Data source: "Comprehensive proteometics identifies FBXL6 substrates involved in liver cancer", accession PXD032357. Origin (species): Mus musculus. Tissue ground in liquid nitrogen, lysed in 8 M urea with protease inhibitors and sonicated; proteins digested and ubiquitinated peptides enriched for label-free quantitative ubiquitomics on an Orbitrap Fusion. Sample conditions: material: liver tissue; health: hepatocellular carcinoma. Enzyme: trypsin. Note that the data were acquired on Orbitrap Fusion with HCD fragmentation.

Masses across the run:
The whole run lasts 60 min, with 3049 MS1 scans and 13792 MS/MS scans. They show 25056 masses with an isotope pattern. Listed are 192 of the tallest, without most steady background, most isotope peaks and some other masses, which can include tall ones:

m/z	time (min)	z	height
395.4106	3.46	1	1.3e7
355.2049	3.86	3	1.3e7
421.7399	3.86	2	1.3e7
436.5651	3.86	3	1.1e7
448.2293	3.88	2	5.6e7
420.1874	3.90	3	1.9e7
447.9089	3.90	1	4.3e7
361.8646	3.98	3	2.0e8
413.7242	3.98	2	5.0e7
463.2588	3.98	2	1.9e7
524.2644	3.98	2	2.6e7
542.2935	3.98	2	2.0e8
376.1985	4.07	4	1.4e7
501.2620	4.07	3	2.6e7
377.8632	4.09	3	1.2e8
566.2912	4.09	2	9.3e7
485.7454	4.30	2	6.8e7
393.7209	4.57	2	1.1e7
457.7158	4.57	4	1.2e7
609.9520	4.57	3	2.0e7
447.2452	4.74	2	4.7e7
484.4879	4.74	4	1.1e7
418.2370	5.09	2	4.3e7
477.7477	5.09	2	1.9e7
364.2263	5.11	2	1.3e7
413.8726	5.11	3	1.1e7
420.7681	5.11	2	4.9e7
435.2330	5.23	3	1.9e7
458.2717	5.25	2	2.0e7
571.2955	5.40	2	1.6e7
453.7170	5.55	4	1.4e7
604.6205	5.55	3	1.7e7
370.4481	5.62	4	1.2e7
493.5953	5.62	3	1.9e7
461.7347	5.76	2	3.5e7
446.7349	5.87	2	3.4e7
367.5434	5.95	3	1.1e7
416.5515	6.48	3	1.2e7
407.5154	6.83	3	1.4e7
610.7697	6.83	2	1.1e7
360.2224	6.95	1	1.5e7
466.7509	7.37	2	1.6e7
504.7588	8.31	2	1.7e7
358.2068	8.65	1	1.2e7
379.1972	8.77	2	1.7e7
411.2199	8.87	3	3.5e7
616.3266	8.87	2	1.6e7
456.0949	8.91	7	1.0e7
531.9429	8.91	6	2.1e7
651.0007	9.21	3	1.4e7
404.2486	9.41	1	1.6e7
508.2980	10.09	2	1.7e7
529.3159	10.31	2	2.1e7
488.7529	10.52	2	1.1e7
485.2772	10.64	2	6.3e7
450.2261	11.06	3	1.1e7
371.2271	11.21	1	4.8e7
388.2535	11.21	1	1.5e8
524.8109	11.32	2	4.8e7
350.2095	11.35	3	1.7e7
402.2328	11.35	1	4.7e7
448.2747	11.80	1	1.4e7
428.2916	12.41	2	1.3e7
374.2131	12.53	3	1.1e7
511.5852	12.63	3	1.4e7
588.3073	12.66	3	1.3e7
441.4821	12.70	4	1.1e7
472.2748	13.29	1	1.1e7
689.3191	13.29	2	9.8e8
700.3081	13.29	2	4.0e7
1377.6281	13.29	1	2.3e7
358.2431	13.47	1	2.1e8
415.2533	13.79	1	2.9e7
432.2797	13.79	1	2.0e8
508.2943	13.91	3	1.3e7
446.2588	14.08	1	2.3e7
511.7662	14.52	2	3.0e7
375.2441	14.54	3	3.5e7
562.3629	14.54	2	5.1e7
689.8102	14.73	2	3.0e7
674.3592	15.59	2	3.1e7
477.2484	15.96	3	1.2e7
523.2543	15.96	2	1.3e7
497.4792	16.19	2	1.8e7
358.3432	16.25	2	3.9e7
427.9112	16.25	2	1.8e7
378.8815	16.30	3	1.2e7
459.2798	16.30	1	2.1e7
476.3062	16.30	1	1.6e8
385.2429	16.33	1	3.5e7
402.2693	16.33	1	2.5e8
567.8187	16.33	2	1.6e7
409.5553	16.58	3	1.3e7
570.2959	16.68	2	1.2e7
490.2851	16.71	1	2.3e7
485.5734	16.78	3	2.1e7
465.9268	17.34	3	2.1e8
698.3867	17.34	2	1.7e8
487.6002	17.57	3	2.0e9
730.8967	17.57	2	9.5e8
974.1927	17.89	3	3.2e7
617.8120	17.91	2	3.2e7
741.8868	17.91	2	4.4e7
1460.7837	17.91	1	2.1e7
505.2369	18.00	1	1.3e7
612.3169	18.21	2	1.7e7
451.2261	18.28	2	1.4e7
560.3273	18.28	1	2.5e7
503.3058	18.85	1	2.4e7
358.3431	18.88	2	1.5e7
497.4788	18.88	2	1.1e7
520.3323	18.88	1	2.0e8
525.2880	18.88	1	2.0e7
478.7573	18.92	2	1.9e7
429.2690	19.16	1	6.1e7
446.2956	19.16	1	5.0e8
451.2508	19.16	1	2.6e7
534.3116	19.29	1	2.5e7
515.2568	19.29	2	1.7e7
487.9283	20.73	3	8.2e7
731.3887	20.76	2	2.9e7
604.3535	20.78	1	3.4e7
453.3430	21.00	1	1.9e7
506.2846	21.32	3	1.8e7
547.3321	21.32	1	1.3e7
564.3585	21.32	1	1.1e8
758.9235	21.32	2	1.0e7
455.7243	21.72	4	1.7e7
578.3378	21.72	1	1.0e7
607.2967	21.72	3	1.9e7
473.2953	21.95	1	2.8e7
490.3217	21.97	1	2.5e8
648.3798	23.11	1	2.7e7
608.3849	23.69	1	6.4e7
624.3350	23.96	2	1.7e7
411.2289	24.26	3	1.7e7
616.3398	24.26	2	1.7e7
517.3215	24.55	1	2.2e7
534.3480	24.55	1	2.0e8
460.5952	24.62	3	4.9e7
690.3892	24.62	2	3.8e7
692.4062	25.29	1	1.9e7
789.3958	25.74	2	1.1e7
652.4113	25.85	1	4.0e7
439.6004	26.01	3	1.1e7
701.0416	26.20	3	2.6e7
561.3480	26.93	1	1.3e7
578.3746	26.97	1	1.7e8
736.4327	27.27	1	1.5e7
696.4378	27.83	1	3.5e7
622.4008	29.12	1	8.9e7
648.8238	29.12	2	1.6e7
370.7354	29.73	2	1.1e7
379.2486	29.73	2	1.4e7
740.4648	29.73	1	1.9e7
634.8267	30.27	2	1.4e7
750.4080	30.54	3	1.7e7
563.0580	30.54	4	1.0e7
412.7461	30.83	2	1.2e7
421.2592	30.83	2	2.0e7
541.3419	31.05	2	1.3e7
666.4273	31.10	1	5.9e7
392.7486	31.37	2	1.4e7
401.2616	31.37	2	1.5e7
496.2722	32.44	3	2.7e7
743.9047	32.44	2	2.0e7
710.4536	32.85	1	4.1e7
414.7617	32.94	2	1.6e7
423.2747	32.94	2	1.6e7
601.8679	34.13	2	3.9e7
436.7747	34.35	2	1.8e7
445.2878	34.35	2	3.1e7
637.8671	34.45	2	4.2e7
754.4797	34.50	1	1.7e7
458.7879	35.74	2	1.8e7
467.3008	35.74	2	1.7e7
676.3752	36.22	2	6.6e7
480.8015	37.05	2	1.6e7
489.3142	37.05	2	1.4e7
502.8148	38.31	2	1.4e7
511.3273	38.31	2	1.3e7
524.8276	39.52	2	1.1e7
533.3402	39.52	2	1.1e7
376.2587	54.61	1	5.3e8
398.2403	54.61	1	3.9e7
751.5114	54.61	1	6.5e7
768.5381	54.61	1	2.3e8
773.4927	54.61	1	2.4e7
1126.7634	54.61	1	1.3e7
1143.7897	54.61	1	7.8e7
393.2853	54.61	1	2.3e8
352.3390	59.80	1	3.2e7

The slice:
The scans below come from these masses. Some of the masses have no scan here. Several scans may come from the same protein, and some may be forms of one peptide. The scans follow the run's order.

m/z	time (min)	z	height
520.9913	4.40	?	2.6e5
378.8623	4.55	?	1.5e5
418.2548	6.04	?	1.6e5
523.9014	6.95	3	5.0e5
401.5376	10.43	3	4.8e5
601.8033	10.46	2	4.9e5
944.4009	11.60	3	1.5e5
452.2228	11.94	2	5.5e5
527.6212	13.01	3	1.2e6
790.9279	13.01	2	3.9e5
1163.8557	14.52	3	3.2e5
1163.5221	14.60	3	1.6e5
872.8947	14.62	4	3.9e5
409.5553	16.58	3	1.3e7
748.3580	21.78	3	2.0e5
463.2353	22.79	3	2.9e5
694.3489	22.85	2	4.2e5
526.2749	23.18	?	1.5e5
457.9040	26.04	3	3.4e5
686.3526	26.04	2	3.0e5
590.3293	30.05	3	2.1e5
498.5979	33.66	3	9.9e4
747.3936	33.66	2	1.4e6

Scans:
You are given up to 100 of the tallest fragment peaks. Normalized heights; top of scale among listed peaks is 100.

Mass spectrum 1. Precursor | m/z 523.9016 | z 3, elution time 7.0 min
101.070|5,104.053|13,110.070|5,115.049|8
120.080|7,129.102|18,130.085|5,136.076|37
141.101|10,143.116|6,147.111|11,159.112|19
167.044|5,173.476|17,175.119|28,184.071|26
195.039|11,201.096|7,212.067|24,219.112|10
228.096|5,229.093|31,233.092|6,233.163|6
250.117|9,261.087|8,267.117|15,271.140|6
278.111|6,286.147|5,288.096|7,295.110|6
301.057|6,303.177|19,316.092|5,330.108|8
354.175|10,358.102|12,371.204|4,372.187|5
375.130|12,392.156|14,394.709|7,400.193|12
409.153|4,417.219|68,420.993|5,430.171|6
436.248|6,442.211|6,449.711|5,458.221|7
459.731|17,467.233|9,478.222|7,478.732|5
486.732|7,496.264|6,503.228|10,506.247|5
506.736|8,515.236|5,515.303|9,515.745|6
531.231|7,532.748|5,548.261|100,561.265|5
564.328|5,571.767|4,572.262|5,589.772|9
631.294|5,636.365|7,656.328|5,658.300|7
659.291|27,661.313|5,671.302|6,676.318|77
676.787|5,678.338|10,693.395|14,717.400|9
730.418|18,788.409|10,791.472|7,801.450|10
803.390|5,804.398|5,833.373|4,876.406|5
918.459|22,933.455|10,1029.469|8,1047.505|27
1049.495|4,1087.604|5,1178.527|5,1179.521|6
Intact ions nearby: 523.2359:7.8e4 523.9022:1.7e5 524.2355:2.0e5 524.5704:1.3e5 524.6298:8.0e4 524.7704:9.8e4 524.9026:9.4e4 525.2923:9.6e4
Peak identities: y1 175.119, y2 303.177, y3 417.219, y4 548.261, y5 676.318, y6 918.459, y6(2+) 459.731, y7 1047.505, y8(2+) 589.772, y9(2+) 671.302, b2 229.093, b3 392.156, y3-NH3 400.193, y4-NH3 531.231, y5-NH3 659.291, b2-NH3 212.067, b3-NH3 375.130, a2 201.096, internal NY-CO 250.117, internal ME 261.087, internal YM-CO 267.117, internal NY 278.111, internal YM 295.110, internal EK[GG]-H2O 354.175, internal K[GG]Q 371.204, internal EK[GG] 372.187, internal NYM 409.153, internal MEK[GG] 503.228, imm. Q 101.070, imm. M 104.053, imm. Y 136.076
Best candidate: NNYMEK[GG]QMNQR
P(correct): 99%
Runners-up: nothing close
Protein: Flavin-containing monooxygenase 5 (Fmo5, P97872)

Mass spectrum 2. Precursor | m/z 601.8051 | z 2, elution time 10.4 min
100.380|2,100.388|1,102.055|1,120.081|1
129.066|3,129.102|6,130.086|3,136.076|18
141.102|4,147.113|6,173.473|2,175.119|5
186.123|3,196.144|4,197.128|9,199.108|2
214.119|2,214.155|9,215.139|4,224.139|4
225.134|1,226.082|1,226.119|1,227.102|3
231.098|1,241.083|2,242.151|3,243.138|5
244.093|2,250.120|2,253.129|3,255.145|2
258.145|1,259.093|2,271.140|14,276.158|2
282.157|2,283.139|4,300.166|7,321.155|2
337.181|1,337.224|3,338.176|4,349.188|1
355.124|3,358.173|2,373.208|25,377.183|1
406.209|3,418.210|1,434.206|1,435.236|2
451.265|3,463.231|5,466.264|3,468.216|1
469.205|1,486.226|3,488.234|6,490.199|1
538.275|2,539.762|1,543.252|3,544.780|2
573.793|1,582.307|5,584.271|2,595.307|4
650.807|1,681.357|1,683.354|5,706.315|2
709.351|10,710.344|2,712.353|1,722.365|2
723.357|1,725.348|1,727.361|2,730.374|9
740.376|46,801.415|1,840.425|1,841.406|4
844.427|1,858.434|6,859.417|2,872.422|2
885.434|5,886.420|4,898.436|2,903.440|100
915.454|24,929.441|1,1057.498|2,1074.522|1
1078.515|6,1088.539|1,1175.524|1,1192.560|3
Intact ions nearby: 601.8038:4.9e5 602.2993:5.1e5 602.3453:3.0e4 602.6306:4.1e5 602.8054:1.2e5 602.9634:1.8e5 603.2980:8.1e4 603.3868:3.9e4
Peak identities: y1 175.119, y3 451.265, y4 582.307, y5 683.354, y6 740.376, y7 903.440, b2 300.166, b3 463.231, y2-NH3 321.155, y6-H2O 722.365, y7-H2O 885.434, y7-NH3 886.420, b2-H2O 282.157, b2-NH3 283.139, a3 435.236, internal K[GG]Y 406.209, imm. Y 136.076
Best candidate: GK[GG]YGTMIYR
P(correct): 99%
Runners-up: nothing close
Protein: Glutathione S-transferase P 2 (Gstp2, P46425)

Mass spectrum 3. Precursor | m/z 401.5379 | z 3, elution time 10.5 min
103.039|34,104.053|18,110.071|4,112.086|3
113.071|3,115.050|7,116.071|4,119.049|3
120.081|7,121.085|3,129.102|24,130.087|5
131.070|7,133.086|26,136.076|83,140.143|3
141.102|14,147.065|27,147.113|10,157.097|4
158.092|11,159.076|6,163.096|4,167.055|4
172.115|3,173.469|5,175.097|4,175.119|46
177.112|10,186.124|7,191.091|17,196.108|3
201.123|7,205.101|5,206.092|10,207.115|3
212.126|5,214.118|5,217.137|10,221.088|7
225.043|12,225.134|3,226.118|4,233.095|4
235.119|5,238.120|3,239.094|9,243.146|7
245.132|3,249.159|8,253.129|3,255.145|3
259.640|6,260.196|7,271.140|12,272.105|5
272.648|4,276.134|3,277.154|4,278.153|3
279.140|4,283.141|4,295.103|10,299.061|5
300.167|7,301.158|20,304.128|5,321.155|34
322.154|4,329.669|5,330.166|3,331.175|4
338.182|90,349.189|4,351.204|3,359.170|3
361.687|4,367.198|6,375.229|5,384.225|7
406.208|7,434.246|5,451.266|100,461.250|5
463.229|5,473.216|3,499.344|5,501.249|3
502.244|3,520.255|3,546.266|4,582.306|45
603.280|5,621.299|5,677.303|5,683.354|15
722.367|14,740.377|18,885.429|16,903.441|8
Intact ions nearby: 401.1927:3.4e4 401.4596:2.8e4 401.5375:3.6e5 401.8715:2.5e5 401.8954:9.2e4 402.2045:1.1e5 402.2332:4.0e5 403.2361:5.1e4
The same neutral mass as scan 2, in a different charge state and at about the same time. Recurring here: scan 2's b2, b3, y1, y3, y4, y5, y6 and y7.
Peak identities: y1 175.119, y2 338.182, y3 451.266, y4 582.306, y5 683.354, y6 740.377, y7 903.441, b2 300.167, b3 463.229, b4 520.255, b5 621.299, y1-NH3 158.092, y2-NH3 321.155, y6-H2O 722.367, y6-H2O(2+) 361.687, y7-H2O 885.429, b2-NH3 283.141, b4-H2O 502.244, internal GT 159.076, internal TM-CO 205.101, internal MI-CO 217.137, internal TM 233.095, internal MI 245.132, internal IY-CO 249.159, internal IY 277.154, internal K[GG]Y 406.208, imm. M 104.053, imm. R-NH3 112.086, imm. Y 136.076
Best candidate: GK[GG]YGTMIYR
P(correct): 99%
Runners-up: nothing close
Protein: Glutathione S-transferase P 2 (Gstp2, P46425)

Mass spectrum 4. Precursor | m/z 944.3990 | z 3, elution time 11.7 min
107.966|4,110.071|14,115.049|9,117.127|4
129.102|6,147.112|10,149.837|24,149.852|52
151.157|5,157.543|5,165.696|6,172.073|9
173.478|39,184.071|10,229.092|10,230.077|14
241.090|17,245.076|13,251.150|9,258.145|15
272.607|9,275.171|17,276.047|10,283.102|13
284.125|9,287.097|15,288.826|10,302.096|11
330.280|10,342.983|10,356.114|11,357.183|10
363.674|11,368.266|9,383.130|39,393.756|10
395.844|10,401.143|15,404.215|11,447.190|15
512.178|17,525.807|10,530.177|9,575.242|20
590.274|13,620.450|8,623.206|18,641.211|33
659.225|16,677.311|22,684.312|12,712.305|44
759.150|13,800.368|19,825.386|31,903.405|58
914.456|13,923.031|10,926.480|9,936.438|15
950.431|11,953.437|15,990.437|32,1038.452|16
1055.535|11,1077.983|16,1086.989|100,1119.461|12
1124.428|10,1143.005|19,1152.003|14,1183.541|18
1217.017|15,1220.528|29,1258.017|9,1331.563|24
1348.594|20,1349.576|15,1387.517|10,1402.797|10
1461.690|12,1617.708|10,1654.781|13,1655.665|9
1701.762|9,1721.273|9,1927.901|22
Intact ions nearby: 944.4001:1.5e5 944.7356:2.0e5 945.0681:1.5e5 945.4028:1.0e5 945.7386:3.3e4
Peak identities: y1 147.112, y2 275.171, y3 404.215, y5 590.274, y6 677.311, y8 903.405, y9 990.437, y10 1119.461, y11 1220.528, y12 1348.594, y13 1461.690, y18(2+) 1038.452, y19(2+) 1086.989, b2 115.049, b3 172.073, b4 229.092, b6 401.143, b7 530.177, b8 659.225, y1-H2O 129.102, y2-NH3 258.145, y12-NH3 1331.563, y16-H2O(2+) 936.438, y19-H2O(2+) 1077.983, y20-NH3(2+) 1143.005, b6-H2O 383.130, b7-H2O 512.178, b8-H2O 641.211, internal GGD 230.077, internal DE 245.076, internal HI 251.150, internal EPG 284.125, internal GGGD 287.097, internal GDE 302.096, internal PGEY 447.190, internal PGEYQ 575.242, internal PGEYQH 712.305, imm. H 110.071
Best candidate: GGGGGDEEPGEYQHIQTESPESADEQK
P(correct): 99%
Runners-up: nothing close
Protein: A-kinase anchor protein 12 (Akap12, Q9WTQ5)

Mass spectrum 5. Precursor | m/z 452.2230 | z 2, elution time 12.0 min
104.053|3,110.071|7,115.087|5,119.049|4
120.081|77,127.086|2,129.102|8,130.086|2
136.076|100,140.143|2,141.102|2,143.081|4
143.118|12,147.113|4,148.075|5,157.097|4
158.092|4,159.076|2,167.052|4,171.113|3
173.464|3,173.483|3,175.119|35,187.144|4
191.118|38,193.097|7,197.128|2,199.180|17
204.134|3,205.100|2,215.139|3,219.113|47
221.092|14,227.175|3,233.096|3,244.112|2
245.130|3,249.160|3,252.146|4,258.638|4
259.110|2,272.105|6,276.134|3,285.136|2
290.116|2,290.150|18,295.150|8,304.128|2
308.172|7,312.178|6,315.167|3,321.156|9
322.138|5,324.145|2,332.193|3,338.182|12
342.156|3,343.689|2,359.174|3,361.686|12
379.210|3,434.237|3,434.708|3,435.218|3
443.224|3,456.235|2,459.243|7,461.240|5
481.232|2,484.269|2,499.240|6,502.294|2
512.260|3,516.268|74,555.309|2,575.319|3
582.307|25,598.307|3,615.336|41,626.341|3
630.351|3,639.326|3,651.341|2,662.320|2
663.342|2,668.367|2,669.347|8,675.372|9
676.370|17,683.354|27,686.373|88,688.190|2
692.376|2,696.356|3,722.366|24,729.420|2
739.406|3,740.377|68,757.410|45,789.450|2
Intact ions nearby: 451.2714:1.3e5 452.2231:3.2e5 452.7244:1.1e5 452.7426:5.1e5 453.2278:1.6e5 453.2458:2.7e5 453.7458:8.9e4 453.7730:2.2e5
Compared with scan 3, the neutral mass is about 299.16 Da lighter. Recurring here: that scan's y1, y2, y4, y5 and y6. Moved by the same mass: scan 3's b4 to 221.092 (b2 here), b5 to 322.138 (b3 here).
Peak identities: y1 175.119, y2 338.182, y4 582.307, y5 683.354, y6 740.377, b2 221.092, b3 322.138, y1-NH3 158.092, y2-NH3 321.156, y3-NH3 434.237, y6-H2O 722.366, y6-H2O(2+) 361.686, b3-H2O 304.128, a2 193.097, internal GTM-H2O 272.105, internal GTM 290.116, imm. M 104.053, imm. Y 136.076
Best candidate: YGTMIYR
P(correct): 98%
Runners-up: nothing close
Protein: Glutathione S-transferase P 2 (Gstp2, P46425)
Likely also present: FAAVGFHR [z=2] - b2 219.113, b3 290.150, y2 312.178, y3 459.243, y4 516.268, y5 615.336, y6 686.373, y7 757.410

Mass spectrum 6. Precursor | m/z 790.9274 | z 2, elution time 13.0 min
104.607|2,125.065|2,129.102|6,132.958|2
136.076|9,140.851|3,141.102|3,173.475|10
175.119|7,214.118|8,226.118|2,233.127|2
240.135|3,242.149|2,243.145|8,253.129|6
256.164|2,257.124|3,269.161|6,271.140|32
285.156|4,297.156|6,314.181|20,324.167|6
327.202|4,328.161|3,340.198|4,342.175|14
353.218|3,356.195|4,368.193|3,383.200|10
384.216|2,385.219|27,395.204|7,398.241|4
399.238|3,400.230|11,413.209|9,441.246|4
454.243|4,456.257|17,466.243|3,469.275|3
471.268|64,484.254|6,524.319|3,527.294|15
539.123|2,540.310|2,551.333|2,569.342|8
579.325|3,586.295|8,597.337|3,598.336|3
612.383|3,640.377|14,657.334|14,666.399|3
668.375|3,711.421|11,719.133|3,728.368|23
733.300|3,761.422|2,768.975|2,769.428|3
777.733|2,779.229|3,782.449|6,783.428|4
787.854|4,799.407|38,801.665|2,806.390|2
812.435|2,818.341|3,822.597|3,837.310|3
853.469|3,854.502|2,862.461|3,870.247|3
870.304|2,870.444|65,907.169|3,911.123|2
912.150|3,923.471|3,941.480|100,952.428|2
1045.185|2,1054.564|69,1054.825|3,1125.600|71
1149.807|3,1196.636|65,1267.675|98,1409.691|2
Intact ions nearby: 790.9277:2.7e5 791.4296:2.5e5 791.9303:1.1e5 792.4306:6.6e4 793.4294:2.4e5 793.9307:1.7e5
Peak identities: y1 175.119, y3 400.230, y4 471.268, y5 586.295, y6 657.334, y7 728.368, y8 799.407, y9 870.444, y10 941.480, y11 1054.564, y12 1125.600, y13 1196.636, y14 1267.675, b2 314.181, b3 385.219, b4 456.257, b5 527.294, b6 640.377, b7 711.421, b8 782.449, y3-NH3 383.200, y4-NH3 454.243, y10-H2O 923.471, b2-NH3 297.156, b3-NH3 368.193, a6 612.383, internal AAA 214.118, internal PQ 226.118, internal AAL 256.164, internal AAAA 285.156, internal AAAL 327.202
Best candidate: AK[GG]AAALAAAAADAPQR
P(correct): 99%
Runners-up: nothing close
Protein: NEDD4 family-interacting protein 2 (Ndfip2, Q91ZP6)

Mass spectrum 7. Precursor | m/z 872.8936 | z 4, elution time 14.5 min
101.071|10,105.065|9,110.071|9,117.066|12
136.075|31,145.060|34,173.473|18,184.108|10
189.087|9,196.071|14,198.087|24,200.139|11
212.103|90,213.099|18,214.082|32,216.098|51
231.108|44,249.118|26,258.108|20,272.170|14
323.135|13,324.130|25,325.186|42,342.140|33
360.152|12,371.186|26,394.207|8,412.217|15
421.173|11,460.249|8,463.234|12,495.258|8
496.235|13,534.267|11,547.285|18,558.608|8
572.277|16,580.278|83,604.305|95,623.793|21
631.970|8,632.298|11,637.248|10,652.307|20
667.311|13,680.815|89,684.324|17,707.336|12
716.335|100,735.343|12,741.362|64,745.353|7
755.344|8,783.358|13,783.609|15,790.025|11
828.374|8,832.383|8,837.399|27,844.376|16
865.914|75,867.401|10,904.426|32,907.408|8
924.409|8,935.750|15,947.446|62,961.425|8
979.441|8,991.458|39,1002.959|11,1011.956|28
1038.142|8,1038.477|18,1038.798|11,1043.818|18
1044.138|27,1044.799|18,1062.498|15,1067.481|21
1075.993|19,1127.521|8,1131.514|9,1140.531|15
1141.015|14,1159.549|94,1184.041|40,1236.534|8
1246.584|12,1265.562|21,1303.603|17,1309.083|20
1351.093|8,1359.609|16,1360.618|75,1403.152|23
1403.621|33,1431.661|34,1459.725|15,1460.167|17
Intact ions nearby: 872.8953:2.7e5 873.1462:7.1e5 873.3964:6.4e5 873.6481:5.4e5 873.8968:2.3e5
Peak identities: y2 272.170, y4 460.249, y5 547.285, y6 604.305, y7 741.362, y7(2+) 371.186, y8 904.426, y9 991.458, y9(2+) 496.235, y10 1062.498, y11 1159.549, y11(2+) 580.278, y12 1246.584, y12(2+) 623.793, y13 1303.603, y13(2+) 652.307, y14 1360.618, y14(2+) 680.815, y15 1431.661, y15(2+) 716.335, y16(2+) 837.399, y16(3+) 558.608, y17(2+) 865.914, y18(2+) 947.446, y18(3+) 631.970, y19(2+) 1011.956, y20(2+) 1075.993, y21(2+) 1140.531, y22(2+) 1184.041, y23(2+) 1265.562, y24(2+) 1309.083, y25(2+) 1359.609, y26(3+) 935.750, y29(3+) 1043.818, b2 145.060, b4 360.152, b7 684.324, b30(3+) 1044.138, y15-H2O(2+) 707.336, y19-H2O(2+) 1002.959, y20-NH3(2+) 1067.481, y21-H2O(2+) 1131.514, y25-NH3(2+) 1351.093, b3-H2O 214.082, b4-H2O 342.140, b7-NH3 667.311, a2 117.066, internal PN-CO 184.108, internal ST 189.087, internal SQ-H2O 198.087, internal PN 212.103, internal SQ 216.098, internal EQ 258.108, internal PNL 325.186, internal PNLS 412.217, internal QEY 421.173, internal YGK[GG]A 534.267, imm. Q 101.071, imm. H 110.071, imm. Y 136.075
Best candidate: GSSQPNLSTSYSEQEYGK[GG]AGGSPASYHGSTSPR
P(correct): 99%
Runners-up: nothing close
Protein: Epsin-2 (Epn2, Q8CHU3)

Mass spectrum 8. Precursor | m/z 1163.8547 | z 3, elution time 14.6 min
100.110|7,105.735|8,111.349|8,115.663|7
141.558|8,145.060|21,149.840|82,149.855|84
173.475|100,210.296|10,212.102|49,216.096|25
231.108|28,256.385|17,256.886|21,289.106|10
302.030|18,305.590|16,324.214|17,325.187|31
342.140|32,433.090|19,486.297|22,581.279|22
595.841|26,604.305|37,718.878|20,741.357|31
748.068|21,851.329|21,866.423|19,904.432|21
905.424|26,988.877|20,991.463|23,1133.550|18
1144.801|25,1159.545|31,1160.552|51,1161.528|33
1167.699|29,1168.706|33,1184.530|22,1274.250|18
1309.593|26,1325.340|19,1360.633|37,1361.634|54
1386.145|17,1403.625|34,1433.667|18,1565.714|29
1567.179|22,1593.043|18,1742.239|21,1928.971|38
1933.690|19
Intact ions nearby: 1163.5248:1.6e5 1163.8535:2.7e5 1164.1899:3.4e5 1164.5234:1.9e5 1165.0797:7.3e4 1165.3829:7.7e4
Relative to scan 7, the neutral mass is about 1.00 Da heavier. Recurring here: that scan's b2, y6, y7, y8, y9, y11 and y14. Moved by the same mass, divided by the ion's charge: scan 7's y22(2+) to 1184.530, y24(2+) to 1309.593.
Peak identities: y6 604.305, y7 741.357, y8 904.432, y9 991.463, y11 1159.545, y14 1360.633, y22(2+) 1184.530, y24(2+) 1309.593, y26(2+) 1403.625, y29(2+) 1565.714, b2 145.060, b4-H2O 342.140, internal PNL 325.187, y14+i 1361.634
Best candidate: GSSQPNLSTSYSEQ[Deamidated]EYGK[GG]AGGSPASYHGSTSPR
P(correct): 90%
Runners-up: nothing close
Protein: Epsin-2 (Epn2, Q8CHU3)

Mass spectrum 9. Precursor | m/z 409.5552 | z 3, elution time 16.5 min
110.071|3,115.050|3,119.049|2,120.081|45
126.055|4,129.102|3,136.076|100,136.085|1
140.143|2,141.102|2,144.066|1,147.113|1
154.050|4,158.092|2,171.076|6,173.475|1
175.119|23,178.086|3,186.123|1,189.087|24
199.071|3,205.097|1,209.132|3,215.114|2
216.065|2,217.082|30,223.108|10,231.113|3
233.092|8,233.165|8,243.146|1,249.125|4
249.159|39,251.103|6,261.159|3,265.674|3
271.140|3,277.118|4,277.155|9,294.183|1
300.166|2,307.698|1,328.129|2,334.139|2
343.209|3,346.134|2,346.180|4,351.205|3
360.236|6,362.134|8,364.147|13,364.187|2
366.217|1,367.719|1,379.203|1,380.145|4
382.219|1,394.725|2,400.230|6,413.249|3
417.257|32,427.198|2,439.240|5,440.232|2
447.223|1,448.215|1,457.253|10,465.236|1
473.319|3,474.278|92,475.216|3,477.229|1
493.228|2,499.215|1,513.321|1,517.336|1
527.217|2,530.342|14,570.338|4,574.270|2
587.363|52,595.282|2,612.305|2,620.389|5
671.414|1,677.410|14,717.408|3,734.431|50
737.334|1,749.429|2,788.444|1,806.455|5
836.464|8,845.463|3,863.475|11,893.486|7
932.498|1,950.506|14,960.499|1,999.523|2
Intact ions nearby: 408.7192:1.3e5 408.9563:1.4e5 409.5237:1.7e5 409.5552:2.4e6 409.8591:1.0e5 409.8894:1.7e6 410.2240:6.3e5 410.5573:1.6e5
Peak identities: y1 175.119, y4 587.363, y4(2+) 294.183, y5 734.431, y5(2+) 367.719, b2 186.123, b4 493.228, y1-NH3 158.092, y4-NH3 570.338, y5-NH3 717.408, b4-H2O 475.216, internal K[GG]AV 413.249, imm. F 120.081
Best candidate: GKFC[Carbamidomethyl]FK[GG]AVR
P(correct): 35%
Runners-up: anything else [65%]
Protein: Trafficking protein particle complex 8 (Trappc8, A0A286YCX6), if the peptide is right

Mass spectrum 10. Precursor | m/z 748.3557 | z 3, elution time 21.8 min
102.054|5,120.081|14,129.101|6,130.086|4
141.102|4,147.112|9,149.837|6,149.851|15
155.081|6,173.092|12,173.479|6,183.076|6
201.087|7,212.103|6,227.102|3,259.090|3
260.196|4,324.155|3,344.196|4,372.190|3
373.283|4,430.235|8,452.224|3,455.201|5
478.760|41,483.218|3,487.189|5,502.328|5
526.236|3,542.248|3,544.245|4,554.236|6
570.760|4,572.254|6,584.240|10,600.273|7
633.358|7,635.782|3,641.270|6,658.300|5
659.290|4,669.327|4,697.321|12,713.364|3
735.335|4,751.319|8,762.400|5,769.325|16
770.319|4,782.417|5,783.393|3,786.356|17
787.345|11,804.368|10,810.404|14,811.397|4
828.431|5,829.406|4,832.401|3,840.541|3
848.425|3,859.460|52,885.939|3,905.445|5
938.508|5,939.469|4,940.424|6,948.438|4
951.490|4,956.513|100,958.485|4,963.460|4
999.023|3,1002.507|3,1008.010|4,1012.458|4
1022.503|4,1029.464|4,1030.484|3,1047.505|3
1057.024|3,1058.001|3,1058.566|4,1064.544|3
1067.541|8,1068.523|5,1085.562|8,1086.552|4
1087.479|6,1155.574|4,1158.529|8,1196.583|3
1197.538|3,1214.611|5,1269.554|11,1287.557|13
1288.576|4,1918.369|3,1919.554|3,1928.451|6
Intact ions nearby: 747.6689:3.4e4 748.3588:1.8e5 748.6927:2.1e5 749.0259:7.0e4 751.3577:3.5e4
Peak identities: y1 147.112, y2 260.196, y3 373.283, y4 502.328, y5 633.358, y6 762.400, y7 859.460, y7(2+) 430.235, y8 956.513, y8(2+) 478.760, y9 1085.562, y10 1214.611, b2 201.087, b5 572.254, b6 659.290, b7 787.345, b8 1029.464, b9 1158.529, b10 1287.557, y1-H2O 129.101, y1-NH3 130.086, y8-H2O 938.508, y8-NH3 939.469, y9-H2O 1067.541, y9-NH3 1068.523, y10-H2O 1196.583, b2-H2O 183.076, b5-H2O 554.236, b6-H2O 641.270, b7-H2O 769.325, b7-NH3 770.319, b8-NH3 1012.458, b9-H2O(2+) 570.760, b10-H2O 1269.554, b10-NH3(2+) 635.782, a1 102.054, a2 173.092, internal EP 227.102, internal EE 259.090, internal EPP 324.155, internal K[GG]E-CO 344.196, internal K[GG]E 372.190, internal PEME 487.189, internal PPEME 584.240, internal PEMEL 600.273, internal PPEMEL 697.321, imm. F 120.081
Best candidate: EAFSHSQK[GG]EEPPEMELLK
P(correct): 90%
Runners-up: nothing close
Protein: Trafficking protein particle complex 8 (Trappc8, A0A286YCX6)

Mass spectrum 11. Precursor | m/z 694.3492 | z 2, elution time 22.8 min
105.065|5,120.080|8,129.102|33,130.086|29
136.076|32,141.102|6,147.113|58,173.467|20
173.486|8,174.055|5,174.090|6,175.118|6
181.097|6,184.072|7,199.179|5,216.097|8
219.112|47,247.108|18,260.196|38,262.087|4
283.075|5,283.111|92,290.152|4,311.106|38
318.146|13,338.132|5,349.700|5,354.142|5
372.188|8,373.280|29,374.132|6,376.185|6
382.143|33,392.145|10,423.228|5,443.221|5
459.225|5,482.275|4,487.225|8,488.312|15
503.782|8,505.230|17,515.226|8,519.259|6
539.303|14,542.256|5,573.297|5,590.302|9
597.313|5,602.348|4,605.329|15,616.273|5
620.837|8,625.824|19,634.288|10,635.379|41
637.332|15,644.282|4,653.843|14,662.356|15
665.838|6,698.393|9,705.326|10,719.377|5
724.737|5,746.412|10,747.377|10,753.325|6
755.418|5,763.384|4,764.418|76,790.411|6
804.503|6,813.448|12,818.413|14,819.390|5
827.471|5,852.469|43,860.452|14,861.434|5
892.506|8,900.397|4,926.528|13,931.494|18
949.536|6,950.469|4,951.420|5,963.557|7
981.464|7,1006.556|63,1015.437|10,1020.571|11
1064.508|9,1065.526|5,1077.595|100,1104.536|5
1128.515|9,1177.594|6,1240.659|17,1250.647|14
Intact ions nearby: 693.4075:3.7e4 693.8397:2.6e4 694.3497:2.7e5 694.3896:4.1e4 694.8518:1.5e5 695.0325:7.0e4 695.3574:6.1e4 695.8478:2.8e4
Peak identities: y1 147.113, y2 260.196, y3 373.280, y4 488.312, y5 635.379, y6 764.418, y7 1006.556, y7(2+) 503.782, y8 1077.595, y8(2+) 539.303, y9 1240.659, y9(2+) 620.837, b2 311.106, b3 382.143, b5 753.325, b6 900.397, b7 1015.437, b8 1128.515, y1-H2O 129.102, y1-NH3 130.086, y6-H2O 746.412, b2-CH4SO 247.108, b3-CH4SO 318.146, b7-CH4SO 951.420, b8-CH4SO 1064.508, b9-CH4SO 1177.594, a2 283.111, a3 354.142, p-CH4SO(2+) 662.356, internal K[GG]E 372.188, internal EFD-H2O 374.132, internal FDL 376.185, internal EFD 392.145, internal EFDL 505.230, internal K[GG]EF 519.259, internal K[GG]EFD 634.288, imm. F 120.080, imm. Y 136.076
Best candidate: M[Oxidation]YAK[GG]EFDLLK
P(correct): 99%
Runners-up: nothing close
Protein: Flavin-containing monooxygenase 5 (Fmo5, P97872)

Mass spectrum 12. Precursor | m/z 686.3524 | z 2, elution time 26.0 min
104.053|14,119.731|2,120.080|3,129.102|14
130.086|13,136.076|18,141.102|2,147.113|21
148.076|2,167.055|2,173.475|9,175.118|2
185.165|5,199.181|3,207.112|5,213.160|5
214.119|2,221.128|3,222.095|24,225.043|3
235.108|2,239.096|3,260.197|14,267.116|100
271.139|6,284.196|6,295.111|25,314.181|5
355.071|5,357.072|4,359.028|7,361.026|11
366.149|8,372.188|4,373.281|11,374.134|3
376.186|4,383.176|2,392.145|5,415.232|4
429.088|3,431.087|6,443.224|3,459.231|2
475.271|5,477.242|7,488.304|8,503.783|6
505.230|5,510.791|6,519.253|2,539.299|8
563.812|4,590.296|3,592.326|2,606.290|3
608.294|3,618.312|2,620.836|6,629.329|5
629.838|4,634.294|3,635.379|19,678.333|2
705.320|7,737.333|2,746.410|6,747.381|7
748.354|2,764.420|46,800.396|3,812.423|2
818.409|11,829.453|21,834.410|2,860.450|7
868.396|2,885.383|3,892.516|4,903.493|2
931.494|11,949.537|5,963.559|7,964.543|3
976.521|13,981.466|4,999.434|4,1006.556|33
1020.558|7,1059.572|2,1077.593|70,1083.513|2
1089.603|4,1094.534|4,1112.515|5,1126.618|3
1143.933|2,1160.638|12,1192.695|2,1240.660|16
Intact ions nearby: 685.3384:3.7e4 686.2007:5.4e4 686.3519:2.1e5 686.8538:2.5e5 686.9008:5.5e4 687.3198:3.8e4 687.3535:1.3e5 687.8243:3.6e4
Relative to scan 11, this peptide measures about 15.99 Da lighter. Shared peaks include scan 11's y5, y6, y7, y7(2+), y8, y8(2+), y9 and y9(2+). Moved by the same mass: scan 11's b2 to 295.111, b3 to 366.149, b5 to 737.333, b7 to 999.434, b8 to 1112.515.
Peak identities: y1 147.113, y2 260.197, y3 373.281, y4 488.304, y5 635.379, y6 764.420, y7 1006.556, y7(2+) 503.783, y8 1077.593, y8(2+) 539.299, y9 1240.660, y9(2+) 620.836, b2 295.111, b3 366.149, b4 608.294, b5 737.333, b7 999.434, b8 1112.515, y1-H2O 129.102, y1-NH3 130.086, y6-H2O 746.410, y6-NH3 747.381, y8-H2O 1059.572, a2 267.116, internal YA-CO 207.112, internal YA 235.108, internal AK[GG] 314.181, internal K[GG]E 372.188, internal EFD-H2O 374.134, internal FDL 376.186, internal EFD 392.145, internal AK[GG]E 443.224, internal EFDL 505.230, internal AK[GG]EF 590.296, internal YAK[GG]E 606.290, imm. M 104.053, imm. F 120.080, imm. Y 136.076
Best candidate: MYAK[GG]EFDLLK
P(correct): 99%
Runners-up: nothing close
Protein: Flavin-containing monooxygenase 5 (Fmo5, P97872)

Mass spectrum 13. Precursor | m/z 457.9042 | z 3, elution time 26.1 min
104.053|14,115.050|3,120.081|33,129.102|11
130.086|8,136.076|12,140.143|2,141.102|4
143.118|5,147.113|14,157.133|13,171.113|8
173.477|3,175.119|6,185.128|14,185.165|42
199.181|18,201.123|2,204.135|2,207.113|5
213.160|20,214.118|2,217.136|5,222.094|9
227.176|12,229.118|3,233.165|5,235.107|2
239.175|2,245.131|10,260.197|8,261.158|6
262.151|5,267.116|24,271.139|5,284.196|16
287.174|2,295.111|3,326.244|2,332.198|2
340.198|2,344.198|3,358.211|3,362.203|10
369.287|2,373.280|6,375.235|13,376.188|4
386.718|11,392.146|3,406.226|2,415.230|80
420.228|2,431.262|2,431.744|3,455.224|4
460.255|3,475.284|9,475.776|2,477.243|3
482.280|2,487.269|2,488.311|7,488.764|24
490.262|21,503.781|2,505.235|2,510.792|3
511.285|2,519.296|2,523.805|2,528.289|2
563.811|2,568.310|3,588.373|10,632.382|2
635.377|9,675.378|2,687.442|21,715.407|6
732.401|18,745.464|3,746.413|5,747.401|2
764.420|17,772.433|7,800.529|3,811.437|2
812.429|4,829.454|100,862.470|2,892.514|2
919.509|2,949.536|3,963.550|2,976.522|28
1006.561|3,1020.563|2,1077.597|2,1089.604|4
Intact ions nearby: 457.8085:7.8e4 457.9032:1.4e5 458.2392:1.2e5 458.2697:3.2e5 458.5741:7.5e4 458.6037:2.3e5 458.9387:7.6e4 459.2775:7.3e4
Same neutral mass as scan 12, at another charge and at about the same time. The peaks in common include scan 12's y2, y3, y4, y5, y6, y7, y7(2+) and y8.
Peak identities: y1 147.113, y2 260.197, y3 373.280, y4 488.311, y5 635.377, y6 764.420, y7 1006.561, y7(2+) 503.781, y8 1077.597, b2 295.111, y1-H2O 129.102, y1-NH3 130.086, y6-H2O 746.413, y6-NH3 747.401, a2 267.116, imm. M 104.053, imm. F 120.081, imm. Y 136.076
Best candidate: MYAK[GG]EFDLLK
P(correct): 99%
Runners-up: nothing close
Protein: Flavin-containing monooxygenase 5 (Fmo5, P97872)

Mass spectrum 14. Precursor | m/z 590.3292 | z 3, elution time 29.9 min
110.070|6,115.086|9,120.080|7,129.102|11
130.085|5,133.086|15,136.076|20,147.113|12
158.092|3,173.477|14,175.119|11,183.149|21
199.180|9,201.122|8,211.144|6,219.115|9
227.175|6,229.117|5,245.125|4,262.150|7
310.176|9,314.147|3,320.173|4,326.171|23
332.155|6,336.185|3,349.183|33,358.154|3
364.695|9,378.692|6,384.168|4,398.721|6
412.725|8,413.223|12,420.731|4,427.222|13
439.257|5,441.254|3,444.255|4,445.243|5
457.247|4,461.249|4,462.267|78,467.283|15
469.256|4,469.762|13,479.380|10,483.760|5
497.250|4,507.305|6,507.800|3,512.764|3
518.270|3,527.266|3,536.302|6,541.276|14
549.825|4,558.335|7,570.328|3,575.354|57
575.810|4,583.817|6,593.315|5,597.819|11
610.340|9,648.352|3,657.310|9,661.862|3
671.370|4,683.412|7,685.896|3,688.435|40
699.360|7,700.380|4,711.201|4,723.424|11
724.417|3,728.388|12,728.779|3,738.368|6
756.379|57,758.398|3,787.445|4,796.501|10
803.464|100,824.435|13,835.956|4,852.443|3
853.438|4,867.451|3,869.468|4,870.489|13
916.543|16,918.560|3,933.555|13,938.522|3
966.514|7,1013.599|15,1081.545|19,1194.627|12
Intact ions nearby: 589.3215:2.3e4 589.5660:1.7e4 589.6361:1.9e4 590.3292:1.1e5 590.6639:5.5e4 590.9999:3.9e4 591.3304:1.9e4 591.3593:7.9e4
Peak identities: y1 175.119, y2 262.150, y3 349.183, y4 462.267, y5 575.354, y6 688.435, y7 803.464, y8 916.543, y9 1013.599, y9(2+) 507.305, b4 536.302, b5 593.315, b6 756.379, b6(2+) 378.692, b7 853.438, b7(2+) 427.222, b8 966.514, b8(2+) 483.760, b9 1081.545, b9(2+) 541.276, b10 1194.627, b10(2+) 597.819, y1-NH3 158.092, y2-NH3 245.125, y3-NH3 332.155, y4-H2O 444.255, y4-NH3 445.243, b6-H2O 738.368, a2 129.102, a6 728.388, a8 938.522, internal PI-CO 183.149, internal LL-CO 199.180, internal LS 201.122, internal PI 211.144, internal LL 227.175, internal ID 229.117, internal PID 326.171, internal HGY 358.154, internal PIDL 439.257, imm. H 110.070, imm. Y 136.076
Best candidate: VGK[GG]HGYPIDLLLSSR
P(correct): 99%
Runners-up: nothing close
Protein: Flavin-containing monooxygenase 5 (Fmo5, P97872)

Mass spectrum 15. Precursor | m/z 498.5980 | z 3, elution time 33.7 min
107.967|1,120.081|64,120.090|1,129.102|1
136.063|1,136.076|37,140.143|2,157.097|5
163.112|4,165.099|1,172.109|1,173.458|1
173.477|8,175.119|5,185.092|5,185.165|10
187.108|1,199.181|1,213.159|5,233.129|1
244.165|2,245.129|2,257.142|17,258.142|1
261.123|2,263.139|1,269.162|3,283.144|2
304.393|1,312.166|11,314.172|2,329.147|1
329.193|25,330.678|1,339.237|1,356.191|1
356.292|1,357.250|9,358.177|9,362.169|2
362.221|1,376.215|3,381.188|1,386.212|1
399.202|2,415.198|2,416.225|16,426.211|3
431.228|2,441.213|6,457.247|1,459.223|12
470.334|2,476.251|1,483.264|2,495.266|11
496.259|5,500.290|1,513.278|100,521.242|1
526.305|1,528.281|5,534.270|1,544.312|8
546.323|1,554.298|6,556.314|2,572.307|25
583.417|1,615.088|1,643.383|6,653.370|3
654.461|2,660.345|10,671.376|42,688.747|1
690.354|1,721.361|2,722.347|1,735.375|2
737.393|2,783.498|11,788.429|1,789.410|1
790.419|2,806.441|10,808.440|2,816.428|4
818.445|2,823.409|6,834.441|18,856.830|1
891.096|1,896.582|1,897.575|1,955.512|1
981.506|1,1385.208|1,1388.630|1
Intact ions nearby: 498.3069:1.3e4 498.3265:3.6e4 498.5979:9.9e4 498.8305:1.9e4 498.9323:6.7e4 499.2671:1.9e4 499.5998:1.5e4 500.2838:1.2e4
Peak identities: y1 175.119, y3 329.193, y3(2+) 165.099, y4 416.225, y5 513.278, y5(2+) 257.142, y6 660.345, y6(2+) 330.678, y7 823.409, b3 358.177, b4 459.223, b5 572.307, b6 671.376, b7 834.441, b8 981.506, y3-NH3 312.166, y4-NH3 399.202, y5-H2O 495.266, y12-NH3(2+) 690.354, b4-H2O 441.213, b5-H2O 554.298, b6-H2O 653.370, b7-H2O 816.428, a4 431.228, a5 544.312, a6 643.383, a7 806.441, internal PS-CO 157.097, internal PS 185.092, internal IV-CO 185.165, internal IV 213.159, internal PY-CO 233.129, internal FP 245.129, internal PY 261.123, internal VY 263.139, internal PYT 362.169, imm. F 120.081, imm. Y 136.076
Best candidate: PPYTIVYFPSPGR
P(correct): 99%
Runners-up: nothing close
Protein: Glutathione S-transferase P 2 (Gstp2, P46425)

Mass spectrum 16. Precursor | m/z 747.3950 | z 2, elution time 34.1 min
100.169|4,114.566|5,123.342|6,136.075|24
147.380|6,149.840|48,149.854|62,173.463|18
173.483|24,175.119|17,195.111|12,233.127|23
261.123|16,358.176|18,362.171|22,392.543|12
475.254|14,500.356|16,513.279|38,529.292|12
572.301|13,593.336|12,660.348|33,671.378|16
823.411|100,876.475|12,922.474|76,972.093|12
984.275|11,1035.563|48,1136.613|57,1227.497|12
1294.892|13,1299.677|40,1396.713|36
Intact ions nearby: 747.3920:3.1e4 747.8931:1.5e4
The same neutral mass as scan 15, at another charge and at about the same time. The peaks in common include that scan's b3, b5, b6, y1, y5, y6 and y7.
Peak identities: y1 175.119, y5 513.279, y6 660.348, y7 823.411, y8 922.474, y9 1035.563, y10 1136.613, y11 1299.677, y12 1396.713, b2 195.111, b3 358.176, b5 572.301, b6 671.378, internal PY-CO 233.127, internal PY 261.123, internal PYT 362.171, internal PYTI 475.254, imm. Y 136.075
Best candidate: PPYTIVYFPSPGR
P(correct): 99%
Runners-up: nothing close
Protein: Glutathione S-transferase P 2 (Gstp2, P46425)

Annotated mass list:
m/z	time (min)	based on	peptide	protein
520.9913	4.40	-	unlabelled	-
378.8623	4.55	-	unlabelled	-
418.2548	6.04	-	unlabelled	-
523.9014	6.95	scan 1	NNYMEK[GG]QMNQR	Fmo5
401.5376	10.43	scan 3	GK[GG]YGTMIYR	Gstp2
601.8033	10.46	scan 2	GK[GG]YGTMIYR	Gstp2
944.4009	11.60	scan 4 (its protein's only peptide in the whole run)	GGGGGDEEPGEYQHIQTESPESADEQK	Akap12 (rests on one peptide)
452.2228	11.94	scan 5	YGTMIYR	Gstp2
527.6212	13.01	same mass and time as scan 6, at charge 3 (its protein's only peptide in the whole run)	AK[GG]AAALAAAAADAPQR	Ndfip2 (rests on one peptide)
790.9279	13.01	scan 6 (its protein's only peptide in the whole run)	AK[GG]AAALAAAAADAPQR	Ndfip2 (rests on one peptide)
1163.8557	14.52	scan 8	GSSQPNLSTSYSEQ[Deamidated]EYGK[GG]AGGSPASYHGSTSPR	Epn2
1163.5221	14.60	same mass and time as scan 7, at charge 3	GSSQPNLSTSYSEQEYGK[GG]AGGSPASYHGSTSPR	Epn2
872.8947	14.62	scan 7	GSSQPNLSTSYSEQEYGK[GG]AGGSPASYHGSTSPR	Epn2
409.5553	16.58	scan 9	GKFC[Carbamidomethyl]FK[GG]AVR (only a guess)	Trappc8, if the peptide is right
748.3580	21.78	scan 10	EAFSHSQK[GG]EEPPEMELLK	Trappc8
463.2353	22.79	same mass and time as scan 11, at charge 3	M[Oxidation]YAK[GG]EFDLLK	Fmo5
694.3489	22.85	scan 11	M[Oxidation]YAK[GG]EFDLLK	Fmo5
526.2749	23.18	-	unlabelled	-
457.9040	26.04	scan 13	MYAK[GG]EFDLLK	Fmo5
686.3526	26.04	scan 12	MYAK[GG]EFDLLK	Fmo5
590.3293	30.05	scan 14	VGK[GG]HGYPIDLLLSSR	Fmo5
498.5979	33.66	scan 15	PPYTIVYFPSPGR	Gstp2
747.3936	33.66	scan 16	PPYTIVYFPSPGR	Gstp2

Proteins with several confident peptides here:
- Scans 1, 11, 12, 13 and 14: 3 peptides of Flavin-containing monooxygenase 5 (Fmo5, P97872). These scans cover residues 94-103, 225-239 and 254-264 of its 533 residues.
- Scans 2, 3, 5, 15 and 16: 3 peptides of Glutathione S-transferase P 2 (Gstp2, P46425). These scans cover residues 2-14 and 102-110 of its 210 residues.